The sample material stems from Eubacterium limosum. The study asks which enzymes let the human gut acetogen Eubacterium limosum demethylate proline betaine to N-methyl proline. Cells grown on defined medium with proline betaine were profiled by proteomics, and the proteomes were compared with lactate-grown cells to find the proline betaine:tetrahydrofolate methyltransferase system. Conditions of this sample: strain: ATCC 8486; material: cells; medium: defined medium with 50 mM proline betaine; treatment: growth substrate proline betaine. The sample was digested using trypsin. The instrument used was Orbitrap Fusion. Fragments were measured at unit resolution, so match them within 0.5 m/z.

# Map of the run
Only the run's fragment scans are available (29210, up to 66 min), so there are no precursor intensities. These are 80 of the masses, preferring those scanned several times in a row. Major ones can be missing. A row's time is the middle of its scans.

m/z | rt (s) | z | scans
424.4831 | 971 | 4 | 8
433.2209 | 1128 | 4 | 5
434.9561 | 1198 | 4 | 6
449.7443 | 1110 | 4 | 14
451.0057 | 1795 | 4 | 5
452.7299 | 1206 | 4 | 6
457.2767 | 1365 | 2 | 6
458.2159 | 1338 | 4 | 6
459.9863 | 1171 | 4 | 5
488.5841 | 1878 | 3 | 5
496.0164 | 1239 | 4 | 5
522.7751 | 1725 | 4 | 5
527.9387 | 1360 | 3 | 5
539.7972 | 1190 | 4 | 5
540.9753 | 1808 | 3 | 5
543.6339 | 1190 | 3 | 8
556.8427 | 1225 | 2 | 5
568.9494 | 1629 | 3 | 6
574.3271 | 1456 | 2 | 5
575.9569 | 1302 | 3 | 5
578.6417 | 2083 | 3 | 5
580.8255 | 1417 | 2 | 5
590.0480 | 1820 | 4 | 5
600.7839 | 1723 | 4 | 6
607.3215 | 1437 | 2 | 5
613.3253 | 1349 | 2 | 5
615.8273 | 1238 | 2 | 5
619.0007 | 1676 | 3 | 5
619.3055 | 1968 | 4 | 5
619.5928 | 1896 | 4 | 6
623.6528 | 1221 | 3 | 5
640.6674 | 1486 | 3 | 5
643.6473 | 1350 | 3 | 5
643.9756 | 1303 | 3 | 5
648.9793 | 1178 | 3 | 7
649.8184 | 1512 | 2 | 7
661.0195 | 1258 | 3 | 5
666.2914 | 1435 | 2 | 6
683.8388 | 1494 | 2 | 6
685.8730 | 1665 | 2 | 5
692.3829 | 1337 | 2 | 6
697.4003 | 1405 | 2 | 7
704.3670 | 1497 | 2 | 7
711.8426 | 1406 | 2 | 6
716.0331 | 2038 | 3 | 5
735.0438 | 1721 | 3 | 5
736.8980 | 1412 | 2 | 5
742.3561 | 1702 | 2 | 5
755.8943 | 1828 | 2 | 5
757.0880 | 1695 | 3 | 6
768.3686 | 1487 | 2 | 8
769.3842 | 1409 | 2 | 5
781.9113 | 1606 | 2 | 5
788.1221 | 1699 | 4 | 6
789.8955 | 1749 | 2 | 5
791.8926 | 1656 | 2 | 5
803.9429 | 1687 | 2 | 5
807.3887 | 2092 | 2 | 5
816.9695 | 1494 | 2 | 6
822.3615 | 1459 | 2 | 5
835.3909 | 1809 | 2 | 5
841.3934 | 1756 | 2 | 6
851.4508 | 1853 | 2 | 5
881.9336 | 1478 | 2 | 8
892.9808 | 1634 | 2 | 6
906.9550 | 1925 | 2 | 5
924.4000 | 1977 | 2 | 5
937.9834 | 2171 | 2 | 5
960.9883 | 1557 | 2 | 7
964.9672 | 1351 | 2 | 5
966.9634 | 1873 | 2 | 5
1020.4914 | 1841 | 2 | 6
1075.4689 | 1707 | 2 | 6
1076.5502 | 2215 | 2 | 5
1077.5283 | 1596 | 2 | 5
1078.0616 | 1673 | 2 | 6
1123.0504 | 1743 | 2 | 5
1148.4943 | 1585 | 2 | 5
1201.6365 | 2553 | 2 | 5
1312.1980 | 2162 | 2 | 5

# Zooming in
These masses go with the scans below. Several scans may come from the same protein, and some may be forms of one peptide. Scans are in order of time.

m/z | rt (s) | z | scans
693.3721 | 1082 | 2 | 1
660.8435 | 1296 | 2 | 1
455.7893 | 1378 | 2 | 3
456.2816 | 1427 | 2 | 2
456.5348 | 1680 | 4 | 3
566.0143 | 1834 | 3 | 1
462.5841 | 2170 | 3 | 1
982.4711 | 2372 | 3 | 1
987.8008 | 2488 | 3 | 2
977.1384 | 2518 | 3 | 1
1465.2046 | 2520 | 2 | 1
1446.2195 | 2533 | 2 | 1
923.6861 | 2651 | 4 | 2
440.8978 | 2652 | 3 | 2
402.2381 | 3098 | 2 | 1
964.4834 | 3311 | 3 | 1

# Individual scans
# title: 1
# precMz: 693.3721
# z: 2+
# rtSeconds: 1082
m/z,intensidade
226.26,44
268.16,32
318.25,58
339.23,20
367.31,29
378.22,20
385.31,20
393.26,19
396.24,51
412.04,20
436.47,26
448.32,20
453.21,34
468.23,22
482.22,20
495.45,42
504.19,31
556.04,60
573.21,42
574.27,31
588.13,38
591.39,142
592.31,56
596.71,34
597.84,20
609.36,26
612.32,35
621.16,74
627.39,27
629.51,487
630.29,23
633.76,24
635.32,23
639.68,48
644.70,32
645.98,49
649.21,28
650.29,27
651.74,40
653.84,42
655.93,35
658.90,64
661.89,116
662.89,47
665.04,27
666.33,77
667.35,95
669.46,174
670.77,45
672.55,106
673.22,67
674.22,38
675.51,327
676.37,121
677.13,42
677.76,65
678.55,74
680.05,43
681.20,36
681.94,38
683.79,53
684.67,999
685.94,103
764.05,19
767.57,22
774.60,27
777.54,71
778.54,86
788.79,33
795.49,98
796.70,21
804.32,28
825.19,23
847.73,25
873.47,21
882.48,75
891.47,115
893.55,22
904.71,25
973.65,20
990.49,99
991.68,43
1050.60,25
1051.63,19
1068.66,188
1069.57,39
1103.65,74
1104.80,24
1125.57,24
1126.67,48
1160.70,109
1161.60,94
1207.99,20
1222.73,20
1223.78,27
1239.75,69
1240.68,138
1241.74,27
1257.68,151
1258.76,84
Peaks accounted for:
684.67	prec-H2O 2+
629.51	y(13) 2+
1068.66	b(11)
1257.68	y(13)
591.39	b(6)-H2O or y(6)
1240.68	y(13)-NH3
891.47	y(9)
1160.70	y(12)
990.49	y(10)
795.49	b(8)
1161.60	y(12) 13C
778.54	b(8)-NH3
1258.76	y(13) 13C
882.48	b(9)
1103.65	y(11)
318.25	y(3)
396.24	b(4)
226.26	b(2)
991.68	y(10) 13C
495.45	b(5)
1069.57	b(11) 13C
504.19	y(5)
1241.74	y(13)-NH3 13C
609.36	b(6)
1050.60	b(11)-H2O
1104.80	y(11) 13C
1125.57	b(12)
767.57	a(8)
873.47	y(9)-H2O
Potential peptides: {"KPGLVNSVSGEGNK": "99%"}

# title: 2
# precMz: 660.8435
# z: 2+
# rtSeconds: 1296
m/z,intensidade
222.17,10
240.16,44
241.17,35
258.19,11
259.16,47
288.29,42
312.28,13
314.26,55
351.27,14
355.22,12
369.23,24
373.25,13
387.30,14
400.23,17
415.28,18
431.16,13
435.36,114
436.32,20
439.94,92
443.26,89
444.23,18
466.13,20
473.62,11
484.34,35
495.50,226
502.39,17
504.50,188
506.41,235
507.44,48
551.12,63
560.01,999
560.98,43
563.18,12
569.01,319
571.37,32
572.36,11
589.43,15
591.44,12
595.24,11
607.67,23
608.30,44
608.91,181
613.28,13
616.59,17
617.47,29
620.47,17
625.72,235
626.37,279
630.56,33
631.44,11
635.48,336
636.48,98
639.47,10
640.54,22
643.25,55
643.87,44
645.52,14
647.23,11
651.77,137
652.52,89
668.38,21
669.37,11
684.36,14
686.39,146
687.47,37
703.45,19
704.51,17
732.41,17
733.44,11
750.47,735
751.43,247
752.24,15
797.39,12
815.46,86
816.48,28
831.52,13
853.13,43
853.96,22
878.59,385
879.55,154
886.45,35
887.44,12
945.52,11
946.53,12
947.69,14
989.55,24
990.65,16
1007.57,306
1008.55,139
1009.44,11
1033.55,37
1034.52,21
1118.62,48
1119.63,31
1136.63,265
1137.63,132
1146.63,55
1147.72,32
Peaks accounted for:
560.01	y(9)-H2O 2+
750.47	y(6)
878.59	y(7)
635.48	y(5)
569.01	y(9) 2+
1007.57	y(8)
1136.63	y(9)
751.43	y(6) 13C
506.41	y(4)
625.72	y(10) 2+
495.50	y(8)-H2O 2+
504.50	y(8) 2+
879.55	y(7) 13C
686.39	b(6)
1008.55	y(8) 13C
651.77	prec-H2O 2+
1137.63	y(9) 13C
435.36	y(3)
636.48	y(5) 13C
439.94	y(7) 2+
443.26	b(4)
815.46	b(7)
1146.63	b(10)
314.26	b(3)
507.44	y(4) 13C
288.29	y(2)
1033.55	b(9)
687.47	b(6) 13C
886.45	b(8)
1147.72	b(10) 13C
571.37	b(5)
617.47	y(5)-H2O
816.48	b(7) 13C
989.55	y(8)-H2O
1034.52	b(9) 13C
668.38	b(6)-H2O
436.32	y(3) 13C
444.23	b(4) 13C
990.65	y(8)-H2O 13C
887.44	b(8) 13C
572.36	b(5) 13C
Potential peptides: {"AIEEKDEAFIR": "99%"}

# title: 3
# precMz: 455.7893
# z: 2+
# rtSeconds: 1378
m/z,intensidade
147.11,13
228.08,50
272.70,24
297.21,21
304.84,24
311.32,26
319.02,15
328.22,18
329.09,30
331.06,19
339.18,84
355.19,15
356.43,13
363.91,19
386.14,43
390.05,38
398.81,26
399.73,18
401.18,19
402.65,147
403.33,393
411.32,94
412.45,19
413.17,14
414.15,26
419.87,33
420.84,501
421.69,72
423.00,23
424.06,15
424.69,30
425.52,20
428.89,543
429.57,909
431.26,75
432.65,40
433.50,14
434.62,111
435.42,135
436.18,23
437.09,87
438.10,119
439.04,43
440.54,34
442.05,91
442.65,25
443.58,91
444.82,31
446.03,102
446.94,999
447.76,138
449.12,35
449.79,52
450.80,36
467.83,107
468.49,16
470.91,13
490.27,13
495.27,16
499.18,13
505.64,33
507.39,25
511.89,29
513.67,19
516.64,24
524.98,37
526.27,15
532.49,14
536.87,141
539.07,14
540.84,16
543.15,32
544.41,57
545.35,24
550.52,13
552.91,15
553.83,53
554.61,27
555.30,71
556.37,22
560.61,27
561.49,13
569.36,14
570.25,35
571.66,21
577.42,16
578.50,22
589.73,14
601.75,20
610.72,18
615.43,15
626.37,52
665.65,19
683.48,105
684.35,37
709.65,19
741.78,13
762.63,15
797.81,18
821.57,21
Peaks accounted for:
446.94	prec-H2O 2+
683.48	y(7)
442.05	y(4)
339.18	b(4)-NH3
555.30	y(5)
626.37	y(6)
684.35	y(7) 13C
556.37	y(5) 13C
Potential peptides: {"LNGAIPVVK": "99%"}

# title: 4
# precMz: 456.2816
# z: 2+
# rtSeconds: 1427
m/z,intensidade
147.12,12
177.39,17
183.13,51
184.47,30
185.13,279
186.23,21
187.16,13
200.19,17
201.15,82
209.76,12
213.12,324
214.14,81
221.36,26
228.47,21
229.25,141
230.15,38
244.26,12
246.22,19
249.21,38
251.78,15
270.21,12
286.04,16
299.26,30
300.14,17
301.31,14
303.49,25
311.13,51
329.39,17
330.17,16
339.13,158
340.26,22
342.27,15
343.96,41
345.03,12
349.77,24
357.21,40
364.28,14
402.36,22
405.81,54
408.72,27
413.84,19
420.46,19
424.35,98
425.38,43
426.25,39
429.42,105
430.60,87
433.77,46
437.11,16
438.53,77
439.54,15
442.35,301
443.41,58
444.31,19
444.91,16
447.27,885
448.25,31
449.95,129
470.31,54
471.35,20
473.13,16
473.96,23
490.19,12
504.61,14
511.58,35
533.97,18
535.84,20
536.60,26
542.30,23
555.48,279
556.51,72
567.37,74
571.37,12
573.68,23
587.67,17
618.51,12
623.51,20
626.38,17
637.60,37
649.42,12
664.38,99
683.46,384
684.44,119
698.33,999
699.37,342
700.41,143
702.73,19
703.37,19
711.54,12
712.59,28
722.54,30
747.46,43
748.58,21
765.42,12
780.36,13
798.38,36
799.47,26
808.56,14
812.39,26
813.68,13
Against scan 3, this peptide measures about 0.98 Da heavier. Recurring here: that scan's y(4), y(5) and y(7).
Peaks accounted for:
447.27	prec-H2O 2+
683.46	y(7)
442.35	y(4)
555.48	y(5)
339.13	b(4)-H2O
229.25	b(2)
684.44	y(7) 13C
424.35	y(4)-H2O
201.15	a(2)
567.37	b(6)
556.51	y(5) 13C
443.41	y(4) 13C
470.31	b(5)
747.46	b(8)-H2O
357.21	b(4)
471.35	b(5) 13C
Potential peptides: {"LN[Deamidated]GAIPVVK": "99%"}

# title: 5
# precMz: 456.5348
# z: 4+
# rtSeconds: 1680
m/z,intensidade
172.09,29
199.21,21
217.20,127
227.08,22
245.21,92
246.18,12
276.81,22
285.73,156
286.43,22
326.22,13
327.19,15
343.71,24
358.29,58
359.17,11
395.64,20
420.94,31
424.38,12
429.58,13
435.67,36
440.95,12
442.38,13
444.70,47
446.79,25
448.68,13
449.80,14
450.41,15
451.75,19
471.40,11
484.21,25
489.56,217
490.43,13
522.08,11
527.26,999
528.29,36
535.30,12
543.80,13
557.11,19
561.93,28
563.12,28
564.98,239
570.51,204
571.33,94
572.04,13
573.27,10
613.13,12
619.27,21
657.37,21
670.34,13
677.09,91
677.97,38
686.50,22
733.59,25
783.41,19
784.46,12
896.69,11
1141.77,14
Peaks accounted for:
527.26	y(15) 3+
564.98	y(16) 3+
489.56	y(14) 3+
570.51	y(5)
285.73	y(5) 2+
217.20	a(2)
571.33	y(5) 13C
245.21	b(2)
677.09	y(13) 2+
358.29	b(3)
561.93	b(11)-H2O 2+
733.59	y(14) 2+
227.08	b(2)-H2O
657.37	b(6)
359.17	b(3) 13C
Potential peptides: {"MIIIGEKLNGAIPVVKK": "99%"}

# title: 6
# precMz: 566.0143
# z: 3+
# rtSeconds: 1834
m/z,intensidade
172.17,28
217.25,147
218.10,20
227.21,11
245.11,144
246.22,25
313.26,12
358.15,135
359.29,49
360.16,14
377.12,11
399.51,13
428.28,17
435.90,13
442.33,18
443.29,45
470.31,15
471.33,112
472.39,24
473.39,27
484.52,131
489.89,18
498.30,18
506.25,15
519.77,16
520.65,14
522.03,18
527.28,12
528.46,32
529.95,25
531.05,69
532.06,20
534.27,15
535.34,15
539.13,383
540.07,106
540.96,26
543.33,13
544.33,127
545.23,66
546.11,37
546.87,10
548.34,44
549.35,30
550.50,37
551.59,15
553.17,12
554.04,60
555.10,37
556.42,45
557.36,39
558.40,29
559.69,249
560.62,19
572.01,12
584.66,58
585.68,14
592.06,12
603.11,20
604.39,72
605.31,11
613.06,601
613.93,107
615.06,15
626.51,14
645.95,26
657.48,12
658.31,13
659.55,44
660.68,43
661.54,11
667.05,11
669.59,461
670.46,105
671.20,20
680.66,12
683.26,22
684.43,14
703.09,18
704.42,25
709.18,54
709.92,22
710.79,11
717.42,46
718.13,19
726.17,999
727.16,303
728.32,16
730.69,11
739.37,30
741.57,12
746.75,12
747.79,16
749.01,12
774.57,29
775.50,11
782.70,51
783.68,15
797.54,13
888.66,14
Peaks accounted for:
726.17	y(14) 2+
613.06	y(12) 2+
669.59	y(13) 2+
559.69	prec-H2O 3+
217.25	a(2)
245.11	b(2)
358.15	b(3)
484.52	y(14) 3+
471.33	b(4)
782.70	y(15) 2+
528.46	b(5)
472.39	b(4) 13C
Potential peptides: {"MIIIGEKLNGAIPVVK at M+1": "99%"}

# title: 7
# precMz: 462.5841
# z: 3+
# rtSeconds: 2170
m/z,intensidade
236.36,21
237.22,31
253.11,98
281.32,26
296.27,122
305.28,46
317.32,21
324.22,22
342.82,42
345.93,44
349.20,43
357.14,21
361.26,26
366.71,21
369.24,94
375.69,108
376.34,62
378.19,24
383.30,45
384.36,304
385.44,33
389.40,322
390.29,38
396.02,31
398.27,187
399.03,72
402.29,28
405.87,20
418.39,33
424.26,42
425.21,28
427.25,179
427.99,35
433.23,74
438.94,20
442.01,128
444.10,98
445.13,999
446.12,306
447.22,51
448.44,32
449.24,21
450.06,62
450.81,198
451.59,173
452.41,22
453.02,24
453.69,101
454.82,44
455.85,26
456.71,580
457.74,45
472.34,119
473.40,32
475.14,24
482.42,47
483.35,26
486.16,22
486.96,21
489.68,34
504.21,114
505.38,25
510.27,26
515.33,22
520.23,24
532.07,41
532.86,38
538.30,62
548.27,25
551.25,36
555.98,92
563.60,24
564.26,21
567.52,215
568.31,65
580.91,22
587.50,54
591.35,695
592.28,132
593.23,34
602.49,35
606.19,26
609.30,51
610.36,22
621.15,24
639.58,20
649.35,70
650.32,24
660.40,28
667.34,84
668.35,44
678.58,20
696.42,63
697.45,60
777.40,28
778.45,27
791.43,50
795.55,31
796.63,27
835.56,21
Same neutral mass as scan 1, in a different charge state, but 18 min later. The peaks in common include scan 1's b(6), b(8) and y(5).
Peaks accounted for:
591.35	y(6)
456.71	prec-H2O 3+
389.40	y(8) 2+
398.27	b(8) 2+
592.28	y(6) 13C
442.01	b(9) 2+
296.27	y(6) 2+ or b(6)-H2O 2+
504.21	y(5)
696.42	b(7)
609.30	b(6)
795.55	b(8)
505.38	y(5) 13C
610.36	b(6) 13C
Potential peptides: {"KPGLVNSVSGEGNK": "99%"}

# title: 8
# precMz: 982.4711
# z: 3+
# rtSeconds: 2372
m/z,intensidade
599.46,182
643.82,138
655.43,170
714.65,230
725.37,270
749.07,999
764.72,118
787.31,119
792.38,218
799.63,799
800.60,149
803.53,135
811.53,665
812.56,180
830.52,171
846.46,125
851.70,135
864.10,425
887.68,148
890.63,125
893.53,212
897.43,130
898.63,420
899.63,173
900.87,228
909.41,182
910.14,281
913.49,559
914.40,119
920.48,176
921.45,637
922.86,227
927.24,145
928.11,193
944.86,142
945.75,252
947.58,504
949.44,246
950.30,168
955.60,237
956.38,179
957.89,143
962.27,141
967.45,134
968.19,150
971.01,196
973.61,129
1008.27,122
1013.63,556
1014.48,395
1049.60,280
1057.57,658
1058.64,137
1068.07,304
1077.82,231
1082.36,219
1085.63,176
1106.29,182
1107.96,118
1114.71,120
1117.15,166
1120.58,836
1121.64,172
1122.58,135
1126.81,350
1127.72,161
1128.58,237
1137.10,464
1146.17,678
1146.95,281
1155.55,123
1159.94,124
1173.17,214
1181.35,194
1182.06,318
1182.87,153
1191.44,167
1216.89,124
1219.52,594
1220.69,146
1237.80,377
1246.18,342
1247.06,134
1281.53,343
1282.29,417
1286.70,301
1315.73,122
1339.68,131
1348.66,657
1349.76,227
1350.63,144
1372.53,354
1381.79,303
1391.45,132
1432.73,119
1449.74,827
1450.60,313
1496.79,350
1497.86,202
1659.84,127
Peaks accounted for:
749.07	y(13) 2+
1120.58	b(9)
1449.74	b(12)
799.63	y(14) 2+
811.53	y(7)
1348.66	b(11)
1219.52	b(10)
913.49	y(16) 2+
1013.63	y(9)
864.10	y(15) 2+
898.63	y(8)
1014.48	y(9) 13C
1126.81	y(10)
1496.79	y(13)
1450.60	b(12) 13C
1068.07	b(18) 2+
1286.70	y(11)
1049.60	b(8)
725.37	b(12) 2+
1077.82	y(19) 2+
1349.76	b(11) 13C
792.38	b(6)
1497.86	y(13) 13C
599.46	y(5)
812.56	y(7) 13C
920.48	b(7)
899.63	y(8) 13C
1121.64	b(9) 13C
830.52	b(14) 2+
1127.72	y(10) 13C
1220.69	b(10) 13C
1659.84	b(14)
Potential peptides: {"WMM[Oxidation]DIVQEAVETPLC[Carbamidomethyl]IDSPDPEILK": "55%", "WM[Oxidation]MDIVQEAVETPLC[Carbamidomethyl]IDSPDPEILK": "45%"}

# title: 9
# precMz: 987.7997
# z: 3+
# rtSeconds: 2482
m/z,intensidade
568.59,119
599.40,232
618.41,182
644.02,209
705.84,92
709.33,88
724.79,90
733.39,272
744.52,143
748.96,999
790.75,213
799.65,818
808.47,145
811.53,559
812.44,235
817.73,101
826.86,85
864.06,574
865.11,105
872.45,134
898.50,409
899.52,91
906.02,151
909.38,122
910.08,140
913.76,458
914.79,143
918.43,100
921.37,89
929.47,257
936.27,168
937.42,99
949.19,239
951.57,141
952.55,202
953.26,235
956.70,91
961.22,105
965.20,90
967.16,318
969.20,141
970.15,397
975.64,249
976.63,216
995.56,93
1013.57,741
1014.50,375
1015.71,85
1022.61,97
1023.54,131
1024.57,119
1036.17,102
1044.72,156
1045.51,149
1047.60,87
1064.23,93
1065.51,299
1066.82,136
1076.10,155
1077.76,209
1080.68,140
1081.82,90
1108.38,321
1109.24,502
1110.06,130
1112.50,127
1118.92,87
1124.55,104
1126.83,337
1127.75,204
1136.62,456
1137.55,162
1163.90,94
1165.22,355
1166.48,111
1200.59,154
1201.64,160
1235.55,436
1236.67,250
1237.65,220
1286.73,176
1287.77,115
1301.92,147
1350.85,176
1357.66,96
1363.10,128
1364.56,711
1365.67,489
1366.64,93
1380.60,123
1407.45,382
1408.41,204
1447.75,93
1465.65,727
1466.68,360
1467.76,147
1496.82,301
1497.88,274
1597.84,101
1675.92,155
Peaks accounted for:
748.96	y(13) 2+
799.65	y(14) 2+
1013.57	y(9)
1465.65	b(12)
1364.56	b(11)
864.06	y(15) 2+
811.53	y(7)
1365.67	b(11) 13C
913.76	y(16) 2+
1136.62	b(9)
1235.55	b(10)
898.50	y(8)
1014.50	y(9) 13C
1466.68	b(12) 13C
1126.83	y(10) or y(20) 2+
1496.82	y(13)
1065.51	b(8)
1497.88	y(13) 13C
733.39	b(12) 2+
1236.67	b(10) 13C
949.19	y(17) 2+
812.44	y(7) 13C
599.40	y(5)
644.02	y(11) 2+
1077.76	y(19) 2+
1286.73	y(11)
1137.55	b(9) 13C
1675.92	b(14)
1076.10	b(18) 2+
808.47	b(6)
1287.77	y(11) 13C
1124.55	b(19) 2+
1597.84	y(14)
918.43	b(7)-H2O or b(15) 2+
995.56	y(9)-H2O
899.52	y(8) 13C
709.33	b(5)
Potential peptides: {"WM[Oxidation]M[Oxidation]DIVQEAVETPLC[Carbamidomethyl]IDSPDPEILK": "95%"}

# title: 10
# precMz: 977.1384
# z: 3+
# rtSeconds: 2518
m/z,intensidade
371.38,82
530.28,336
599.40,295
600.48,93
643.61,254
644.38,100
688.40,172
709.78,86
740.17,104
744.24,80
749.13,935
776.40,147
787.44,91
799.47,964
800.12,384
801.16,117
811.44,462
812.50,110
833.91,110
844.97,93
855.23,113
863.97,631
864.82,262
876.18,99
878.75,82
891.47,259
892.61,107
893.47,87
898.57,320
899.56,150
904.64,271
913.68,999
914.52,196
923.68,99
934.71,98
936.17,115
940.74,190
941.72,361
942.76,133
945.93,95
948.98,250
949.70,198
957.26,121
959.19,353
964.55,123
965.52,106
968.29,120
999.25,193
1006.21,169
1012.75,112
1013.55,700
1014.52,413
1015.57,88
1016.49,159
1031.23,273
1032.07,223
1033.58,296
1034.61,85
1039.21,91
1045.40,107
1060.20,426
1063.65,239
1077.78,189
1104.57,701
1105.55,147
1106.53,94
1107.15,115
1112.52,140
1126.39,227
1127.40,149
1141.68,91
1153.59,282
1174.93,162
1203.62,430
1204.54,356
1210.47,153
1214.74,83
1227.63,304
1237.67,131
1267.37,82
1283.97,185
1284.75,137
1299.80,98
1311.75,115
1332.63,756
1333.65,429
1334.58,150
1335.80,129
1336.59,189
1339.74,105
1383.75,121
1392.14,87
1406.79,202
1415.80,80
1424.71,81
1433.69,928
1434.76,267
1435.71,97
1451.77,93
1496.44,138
Relative to scan 9, this peptide measures about 31.98 Da lighter. The peaks in common include scan 9's y(8), y(9), y(13) 2+, y(14) 2+, y(15) 2+, y(16) 2+, y(17) 2+ and y(19) 2+. Moved by the same mass: that scan's b(6) to 776.40, b(8) to 1033.58, b(9) to 1104.57, b(10) to 1203.62, b(11) to 1332.63.
Peaks accounted for:
913.68	y(16) 2+
799.47	y(14) 2+
749.13	y(13) 2+
1433.69	b(12)
1332.63	b(11)
1104.57	b(9)
1013.55	y(9)
863.97	y(15) 2+
811.44	y(7)
1203.62	b(10)
1333.65	b(11) 13C
1060.20	b(18) 2+
1014.52	y(9) 13C
1204.54	b(10) 13C
959.19	b(16) 2+
898.57	y(8)
1033.58	b(8)
599.40	y(5)
1434.76	b(12) 13C
948.98	y(17) 2+
1077.78	y(19) 2+
1016.49	b(17) 2+ or b(8)-NH3
899.56	y(8) 13C
1105.55	b(9) 13C
776.40	b(6)
812.50	y(7) 13C
600.48	y(5) 13C
1392.14	b(24) 2+
1034.61	b(8) 13C
1214.74	b(21) 2+
1415.80	b(12)-H2O
Potential peptides: {"WMMDIVQEAVETPLC[Carbamidomethyl]IDSPDPEILK": "99%"}

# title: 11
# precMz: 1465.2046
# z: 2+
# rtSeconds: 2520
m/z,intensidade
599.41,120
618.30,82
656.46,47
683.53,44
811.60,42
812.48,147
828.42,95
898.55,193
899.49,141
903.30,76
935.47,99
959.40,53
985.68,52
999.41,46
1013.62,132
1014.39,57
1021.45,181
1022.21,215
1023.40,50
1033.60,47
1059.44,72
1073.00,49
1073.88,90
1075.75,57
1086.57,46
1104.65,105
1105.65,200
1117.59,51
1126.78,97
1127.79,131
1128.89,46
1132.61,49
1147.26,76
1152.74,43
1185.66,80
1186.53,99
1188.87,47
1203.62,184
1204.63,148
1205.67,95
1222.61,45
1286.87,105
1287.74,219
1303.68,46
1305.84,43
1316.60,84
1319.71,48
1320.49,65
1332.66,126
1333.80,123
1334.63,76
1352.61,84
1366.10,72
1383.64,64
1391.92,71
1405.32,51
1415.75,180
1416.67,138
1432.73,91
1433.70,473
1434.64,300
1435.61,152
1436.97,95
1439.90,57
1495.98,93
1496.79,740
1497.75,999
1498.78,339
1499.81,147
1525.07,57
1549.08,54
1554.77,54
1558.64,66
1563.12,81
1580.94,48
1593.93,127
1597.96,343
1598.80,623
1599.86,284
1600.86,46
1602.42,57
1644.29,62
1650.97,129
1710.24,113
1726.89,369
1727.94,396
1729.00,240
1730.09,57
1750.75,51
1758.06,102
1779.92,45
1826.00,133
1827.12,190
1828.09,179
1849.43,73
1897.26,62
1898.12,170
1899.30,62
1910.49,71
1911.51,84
The same neutral mass as scan 10, at another charge and at about the same time. The peaks in common include that scan's b(9), b(10), b(11), b(12), y(5), y(7), y(8) and y(9).
Peaks accounted for:
1496.79	y(13)
1433.70	b(12)
1727.94	y(15) 13C
1726.89	y(15)
1597.96	y(14)
1434.64	b(12) 13C
898.55	y(8)
1203.62	b(10)
1415.75	b(12)-H2O
1204.63	b(10) 13C
899.49	y(8) 13C
1826.00	y(16)
1013.62	y(9)
1332.66	b(11)
1333.80	b(11) 13C
599.41	y(5)
1104.65	b(9)
1186.53	b(10)-NH3
1126.78	y(10)
1185.66	b(10)-H2O
1033.60	b(8)
1086.57	b(9)-H2O
811.60	y(7)
Potential peptides: {"WMMDIVQEAVETPLC[Carbamidomethyl]IDSPDPEILK": "90%"}

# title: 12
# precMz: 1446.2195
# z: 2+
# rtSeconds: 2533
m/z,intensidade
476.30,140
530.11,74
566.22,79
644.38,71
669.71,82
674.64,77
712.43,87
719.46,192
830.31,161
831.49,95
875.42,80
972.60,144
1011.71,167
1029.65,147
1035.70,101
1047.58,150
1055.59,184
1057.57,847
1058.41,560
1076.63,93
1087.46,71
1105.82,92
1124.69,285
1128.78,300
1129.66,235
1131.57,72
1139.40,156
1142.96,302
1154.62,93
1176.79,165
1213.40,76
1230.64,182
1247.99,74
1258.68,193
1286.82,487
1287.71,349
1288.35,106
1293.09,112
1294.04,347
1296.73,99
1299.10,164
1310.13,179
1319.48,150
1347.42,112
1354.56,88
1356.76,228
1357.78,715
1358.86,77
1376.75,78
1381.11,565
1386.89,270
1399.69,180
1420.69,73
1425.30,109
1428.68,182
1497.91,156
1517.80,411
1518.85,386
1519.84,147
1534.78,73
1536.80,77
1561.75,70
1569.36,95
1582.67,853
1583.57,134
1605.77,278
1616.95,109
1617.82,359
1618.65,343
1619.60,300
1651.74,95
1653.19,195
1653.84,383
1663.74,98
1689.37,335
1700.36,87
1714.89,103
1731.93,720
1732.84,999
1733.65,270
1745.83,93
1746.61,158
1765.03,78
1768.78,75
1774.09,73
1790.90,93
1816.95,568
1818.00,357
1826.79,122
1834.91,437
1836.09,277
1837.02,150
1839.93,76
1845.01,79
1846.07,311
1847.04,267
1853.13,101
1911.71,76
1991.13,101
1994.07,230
Peaks accounted for:
1057.57	y(9)
1731.93	y(16)
1357.78	y(13)
1816.95	b(19)-H2O
1058.41	y(9) 13C
1286.82	y(12)
1834.91	b(19)
1517.80	y(14)
1518.85	y(14) 13C
1818.00	b(19)-H2O 13C
1287.71	y(12) 13C
1128.78	y(10)
1605.77	b(16)
1836.09	b(19) 13C
1129.66	y(10) 13C
1356.76	b(14)-H2O
1258.68	b(13)-NH3
1047.58	b(11)
1029.65	b(11)-H2O
476.30	y(4)
1616.95	y(15)
1714.89	y(16)-NH3
831.49	y(7)
1745.83	b(18)-H2O
1154.62	y(22) 2+
712.43	b(8)
1845.01	y(17)
566.22	b(6)-H2O
1358.86	y(13) 13C
1534.78	b(15)
Potential peptides: {"AIAQAEAGATYIDVC[Carbamidomethyl]AGTAPEIELESLK": "90%"}

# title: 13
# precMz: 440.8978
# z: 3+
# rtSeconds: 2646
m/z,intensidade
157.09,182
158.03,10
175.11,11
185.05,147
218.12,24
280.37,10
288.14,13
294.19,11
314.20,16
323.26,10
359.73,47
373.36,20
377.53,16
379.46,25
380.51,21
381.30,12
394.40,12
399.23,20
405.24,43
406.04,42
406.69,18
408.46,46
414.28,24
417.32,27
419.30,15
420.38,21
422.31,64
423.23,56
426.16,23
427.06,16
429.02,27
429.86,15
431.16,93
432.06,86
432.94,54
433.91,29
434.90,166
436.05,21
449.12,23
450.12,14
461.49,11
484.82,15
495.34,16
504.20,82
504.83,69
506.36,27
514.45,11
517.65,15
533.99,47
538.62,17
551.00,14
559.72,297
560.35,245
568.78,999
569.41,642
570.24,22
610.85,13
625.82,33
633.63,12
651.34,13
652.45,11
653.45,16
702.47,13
The same neutral mass as scan 2, at another charge, but 22 min later. Shared peaks include that scan's y(4), y(8) 2+ and y(9) 2+.
Peaks accounted for:
568.78	y(9) 2+
559.72	y(9)-H2O 2+
157.09	a(2) or y(1)-H2O
185.05	b(2)
431.16	y(7)-NH3 2+ or y(7)-H2O 2+
504.20	y(8) 2+
506.36	y(4)
218.12	y(3) 2+
Potential peptides: {"AIEEKDEAFIR": "99%"}

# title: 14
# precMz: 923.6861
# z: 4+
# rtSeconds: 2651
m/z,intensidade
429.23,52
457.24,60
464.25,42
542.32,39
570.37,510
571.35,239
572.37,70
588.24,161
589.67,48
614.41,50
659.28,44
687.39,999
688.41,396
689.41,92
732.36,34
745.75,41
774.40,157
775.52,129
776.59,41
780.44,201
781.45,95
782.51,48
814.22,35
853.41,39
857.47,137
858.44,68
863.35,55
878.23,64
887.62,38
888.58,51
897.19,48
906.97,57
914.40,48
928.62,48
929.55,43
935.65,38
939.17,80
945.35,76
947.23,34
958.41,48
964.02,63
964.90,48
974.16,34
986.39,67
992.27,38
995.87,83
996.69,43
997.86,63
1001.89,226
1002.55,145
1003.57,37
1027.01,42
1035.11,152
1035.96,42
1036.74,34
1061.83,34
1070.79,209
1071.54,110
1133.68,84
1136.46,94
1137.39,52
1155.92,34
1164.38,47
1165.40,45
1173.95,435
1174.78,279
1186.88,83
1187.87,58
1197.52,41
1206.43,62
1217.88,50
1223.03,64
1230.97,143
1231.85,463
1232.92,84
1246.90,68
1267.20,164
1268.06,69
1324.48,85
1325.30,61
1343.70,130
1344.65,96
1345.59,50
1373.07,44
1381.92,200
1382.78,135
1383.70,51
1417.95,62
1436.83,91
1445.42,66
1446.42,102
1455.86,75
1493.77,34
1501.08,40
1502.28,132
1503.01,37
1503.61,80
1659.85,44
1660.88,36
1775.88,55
Peaks accounted for:
687.39	y(6)
1231.85	y(22) 2+
1173.95	y(21) 2+
688.41	y(6) 13C
1381.92	y(25) 2+
1267.20	y(23) 2+
857.47	y(8)
1071.54	b(19) 2+
1324.48	y(24) 2+
1455.86	y(26) 2+
858.44	y(8) 13C
928.62	y(9)
Potential peptides: {"MDVLLPLFDDADPTWELVAMTC[Carbamidomethyl]DN[Deamidated]AGIPNTVEK": "30%"}

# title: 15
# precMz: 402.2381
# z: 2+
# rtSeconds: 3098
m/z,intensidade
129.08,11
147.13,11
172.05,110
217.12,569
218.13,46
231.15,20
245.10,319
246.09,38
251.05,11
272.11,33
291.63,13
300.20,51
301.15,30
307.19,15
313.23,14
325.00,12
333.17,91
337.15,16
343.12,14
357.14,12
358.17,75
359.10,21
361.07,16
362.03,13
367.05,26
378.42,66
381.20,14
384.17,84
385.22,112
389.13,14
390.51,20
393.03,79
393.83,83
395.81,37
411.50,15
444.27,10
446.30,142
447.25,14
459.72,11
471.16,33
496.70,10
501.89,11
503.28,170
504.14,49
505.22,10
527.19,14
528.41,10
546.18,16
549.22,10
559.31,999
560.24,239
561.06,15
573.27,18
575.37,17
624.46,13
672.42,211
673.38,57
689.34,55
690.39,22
Peaks accounted for:
559.31	y(5)
217.12	a(2)
245.10	b(2)
560.24	y(5) 13C
672.42	y(6)
446.30	y(4)
333.17	y(3)
358.17	b(3)
673.38	y(6) 13C
471.16	b(4)
359.10	b(3) 13C
447.25	y(4) 13C
Potential peptides: {"MIIIGEK": "98%"}

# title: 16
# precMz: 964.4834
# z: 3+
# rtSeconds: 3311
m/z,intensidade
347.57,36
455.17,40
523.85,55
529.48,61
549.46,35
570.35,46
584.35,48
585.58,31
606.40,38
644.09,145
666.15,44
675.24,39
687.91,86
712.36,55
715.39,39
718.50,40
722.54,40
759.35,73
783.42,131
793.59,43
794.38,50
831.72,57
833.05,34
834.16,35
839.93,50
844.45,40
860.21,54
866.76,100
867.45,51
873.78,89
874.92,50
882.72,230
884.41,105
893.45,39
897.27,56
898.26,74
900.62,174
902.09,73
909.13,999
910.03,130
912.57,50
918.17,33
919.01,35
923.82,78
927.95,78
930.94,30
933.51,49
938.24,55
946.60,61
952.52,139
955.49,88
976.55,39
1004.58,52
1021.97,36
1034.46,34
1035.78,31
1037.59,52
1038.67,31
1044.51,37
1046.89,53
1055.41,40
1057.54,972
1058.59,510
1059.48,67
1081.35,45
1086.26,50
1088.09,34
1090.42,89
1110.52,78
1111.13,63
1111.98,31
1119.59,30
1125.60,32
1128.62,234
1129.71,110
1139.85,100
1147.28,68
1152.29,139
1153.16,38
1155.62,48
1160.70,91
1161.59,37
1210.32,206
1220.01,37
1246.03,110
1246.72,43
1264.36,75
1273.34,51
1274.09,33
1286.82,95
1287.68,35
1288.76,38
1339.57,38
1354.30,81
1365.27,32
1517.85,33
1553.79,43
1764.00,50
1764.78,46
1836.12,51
Same neutral mass as scan 12, in a different charge state, but 13 min later. Shared peaks include scan 12's b(8), y(9), y(10), y(12) and y(14).
Peaks accounted for:
909.13	b(19)-H2O 2+
1057.54	y(9)
1058.59	y(9) 13C
1128.62	y(10)
882.72	b(18) 2+
1210.32	y(23)-H2O 2+
644.09	y(12) 2+
1152.29	b(23) 2+
783.42	b(9)
1129.71	y(10) 13C
1246.03	y(24)-NH3 2+ or y(24)-H2O 2+
884.41	b(10)
866.76	y(16) 2+
1286.82	y(12)
1160.70	b(12)
1090.42	y(20) 2+
687.91	b(14) 2+
1354.30	y(26) 2+
712.36	b(8)
1004.58	y(18) 2+
867.45	b(10)-NH3
584.35	b(6)
718.50	y(6)
1161.59	b(12) 13C
1287.68	y(12) 13C
1517.85	y(14)
Potential peptides: {"AIAQAEAGATYIDVC[Carbamidomethyl]AGTAPEIELESLK": "99%"}

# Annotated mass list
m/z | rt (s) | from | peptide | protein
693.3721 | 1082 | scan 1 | KPGLVNSVSGEGNK | mtqA
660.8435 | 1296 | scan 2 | AIEEKDEAFIR | mtqA
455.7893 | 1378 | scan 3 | LNGAIPVVK | mtqA
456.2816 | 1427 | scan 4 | LN[Deamidated]GAIPVVK | mtqA
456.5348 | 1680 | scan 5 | MIIIGEKLNGAIPVVKK | mtqA
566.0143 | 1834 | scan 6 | MIIIGEKLNGAIPVVK at M+1 | mtqA
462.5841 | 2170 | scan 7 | KPGLVNSVSGEGNK | mtqA
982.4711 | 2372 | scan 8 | WMM[Oxidation]DIVQEAVETPLC[Carbamidomethyl]IDSPDPEILK (site uncertain) | mtqA
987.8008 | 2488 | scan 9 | WM[Oxidation]M[Oxidation]DIVQEAVETPLC[Carbamidomethyl]IDSPDPEILK | mtqA
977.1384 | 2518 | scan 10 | WMMDIVQEAVETPLC[Carbamidomethyl]IDSPDPEILK | mtqA
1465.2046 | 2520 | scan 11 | WMMDIVQEAVETPLC[Carbamidomethyl]IDSPDPEILK | mtqA
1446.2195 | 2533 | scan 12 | AIAQAEAGATYIDVC[Carbamidomethyl]AGTAPEIELESLK | mtqA
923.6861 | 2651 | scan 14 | MDVLLPLFDDADPTWELVAMTC[Carbamidomethyl]DN[Deamidated]AGIPNTVEK (only a guess) | mtqA, if the peptide is right
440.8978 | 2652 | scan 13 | AIEEKDEAFIR | mtqA
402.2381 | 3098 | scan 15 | MIIIGEK | mtqA
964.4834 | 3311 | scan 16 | AIAQAEAGATYIDVC[Carbamidomethyl]AGTAPEIELESLK | mtqA

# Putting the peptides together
- Scans 1, 2, 3, 4, 5, 6, 7, 8, 9, 10, 11, 12, 13, 15 and 16: 8 peptides of Methylcorrinoid:tetrahydrofolate methyltransferase (mtqA, P0DX08). These scans cover residues 1-28, 31-83 and 91-104 of its 271 residues. Scan 14 may belong here too.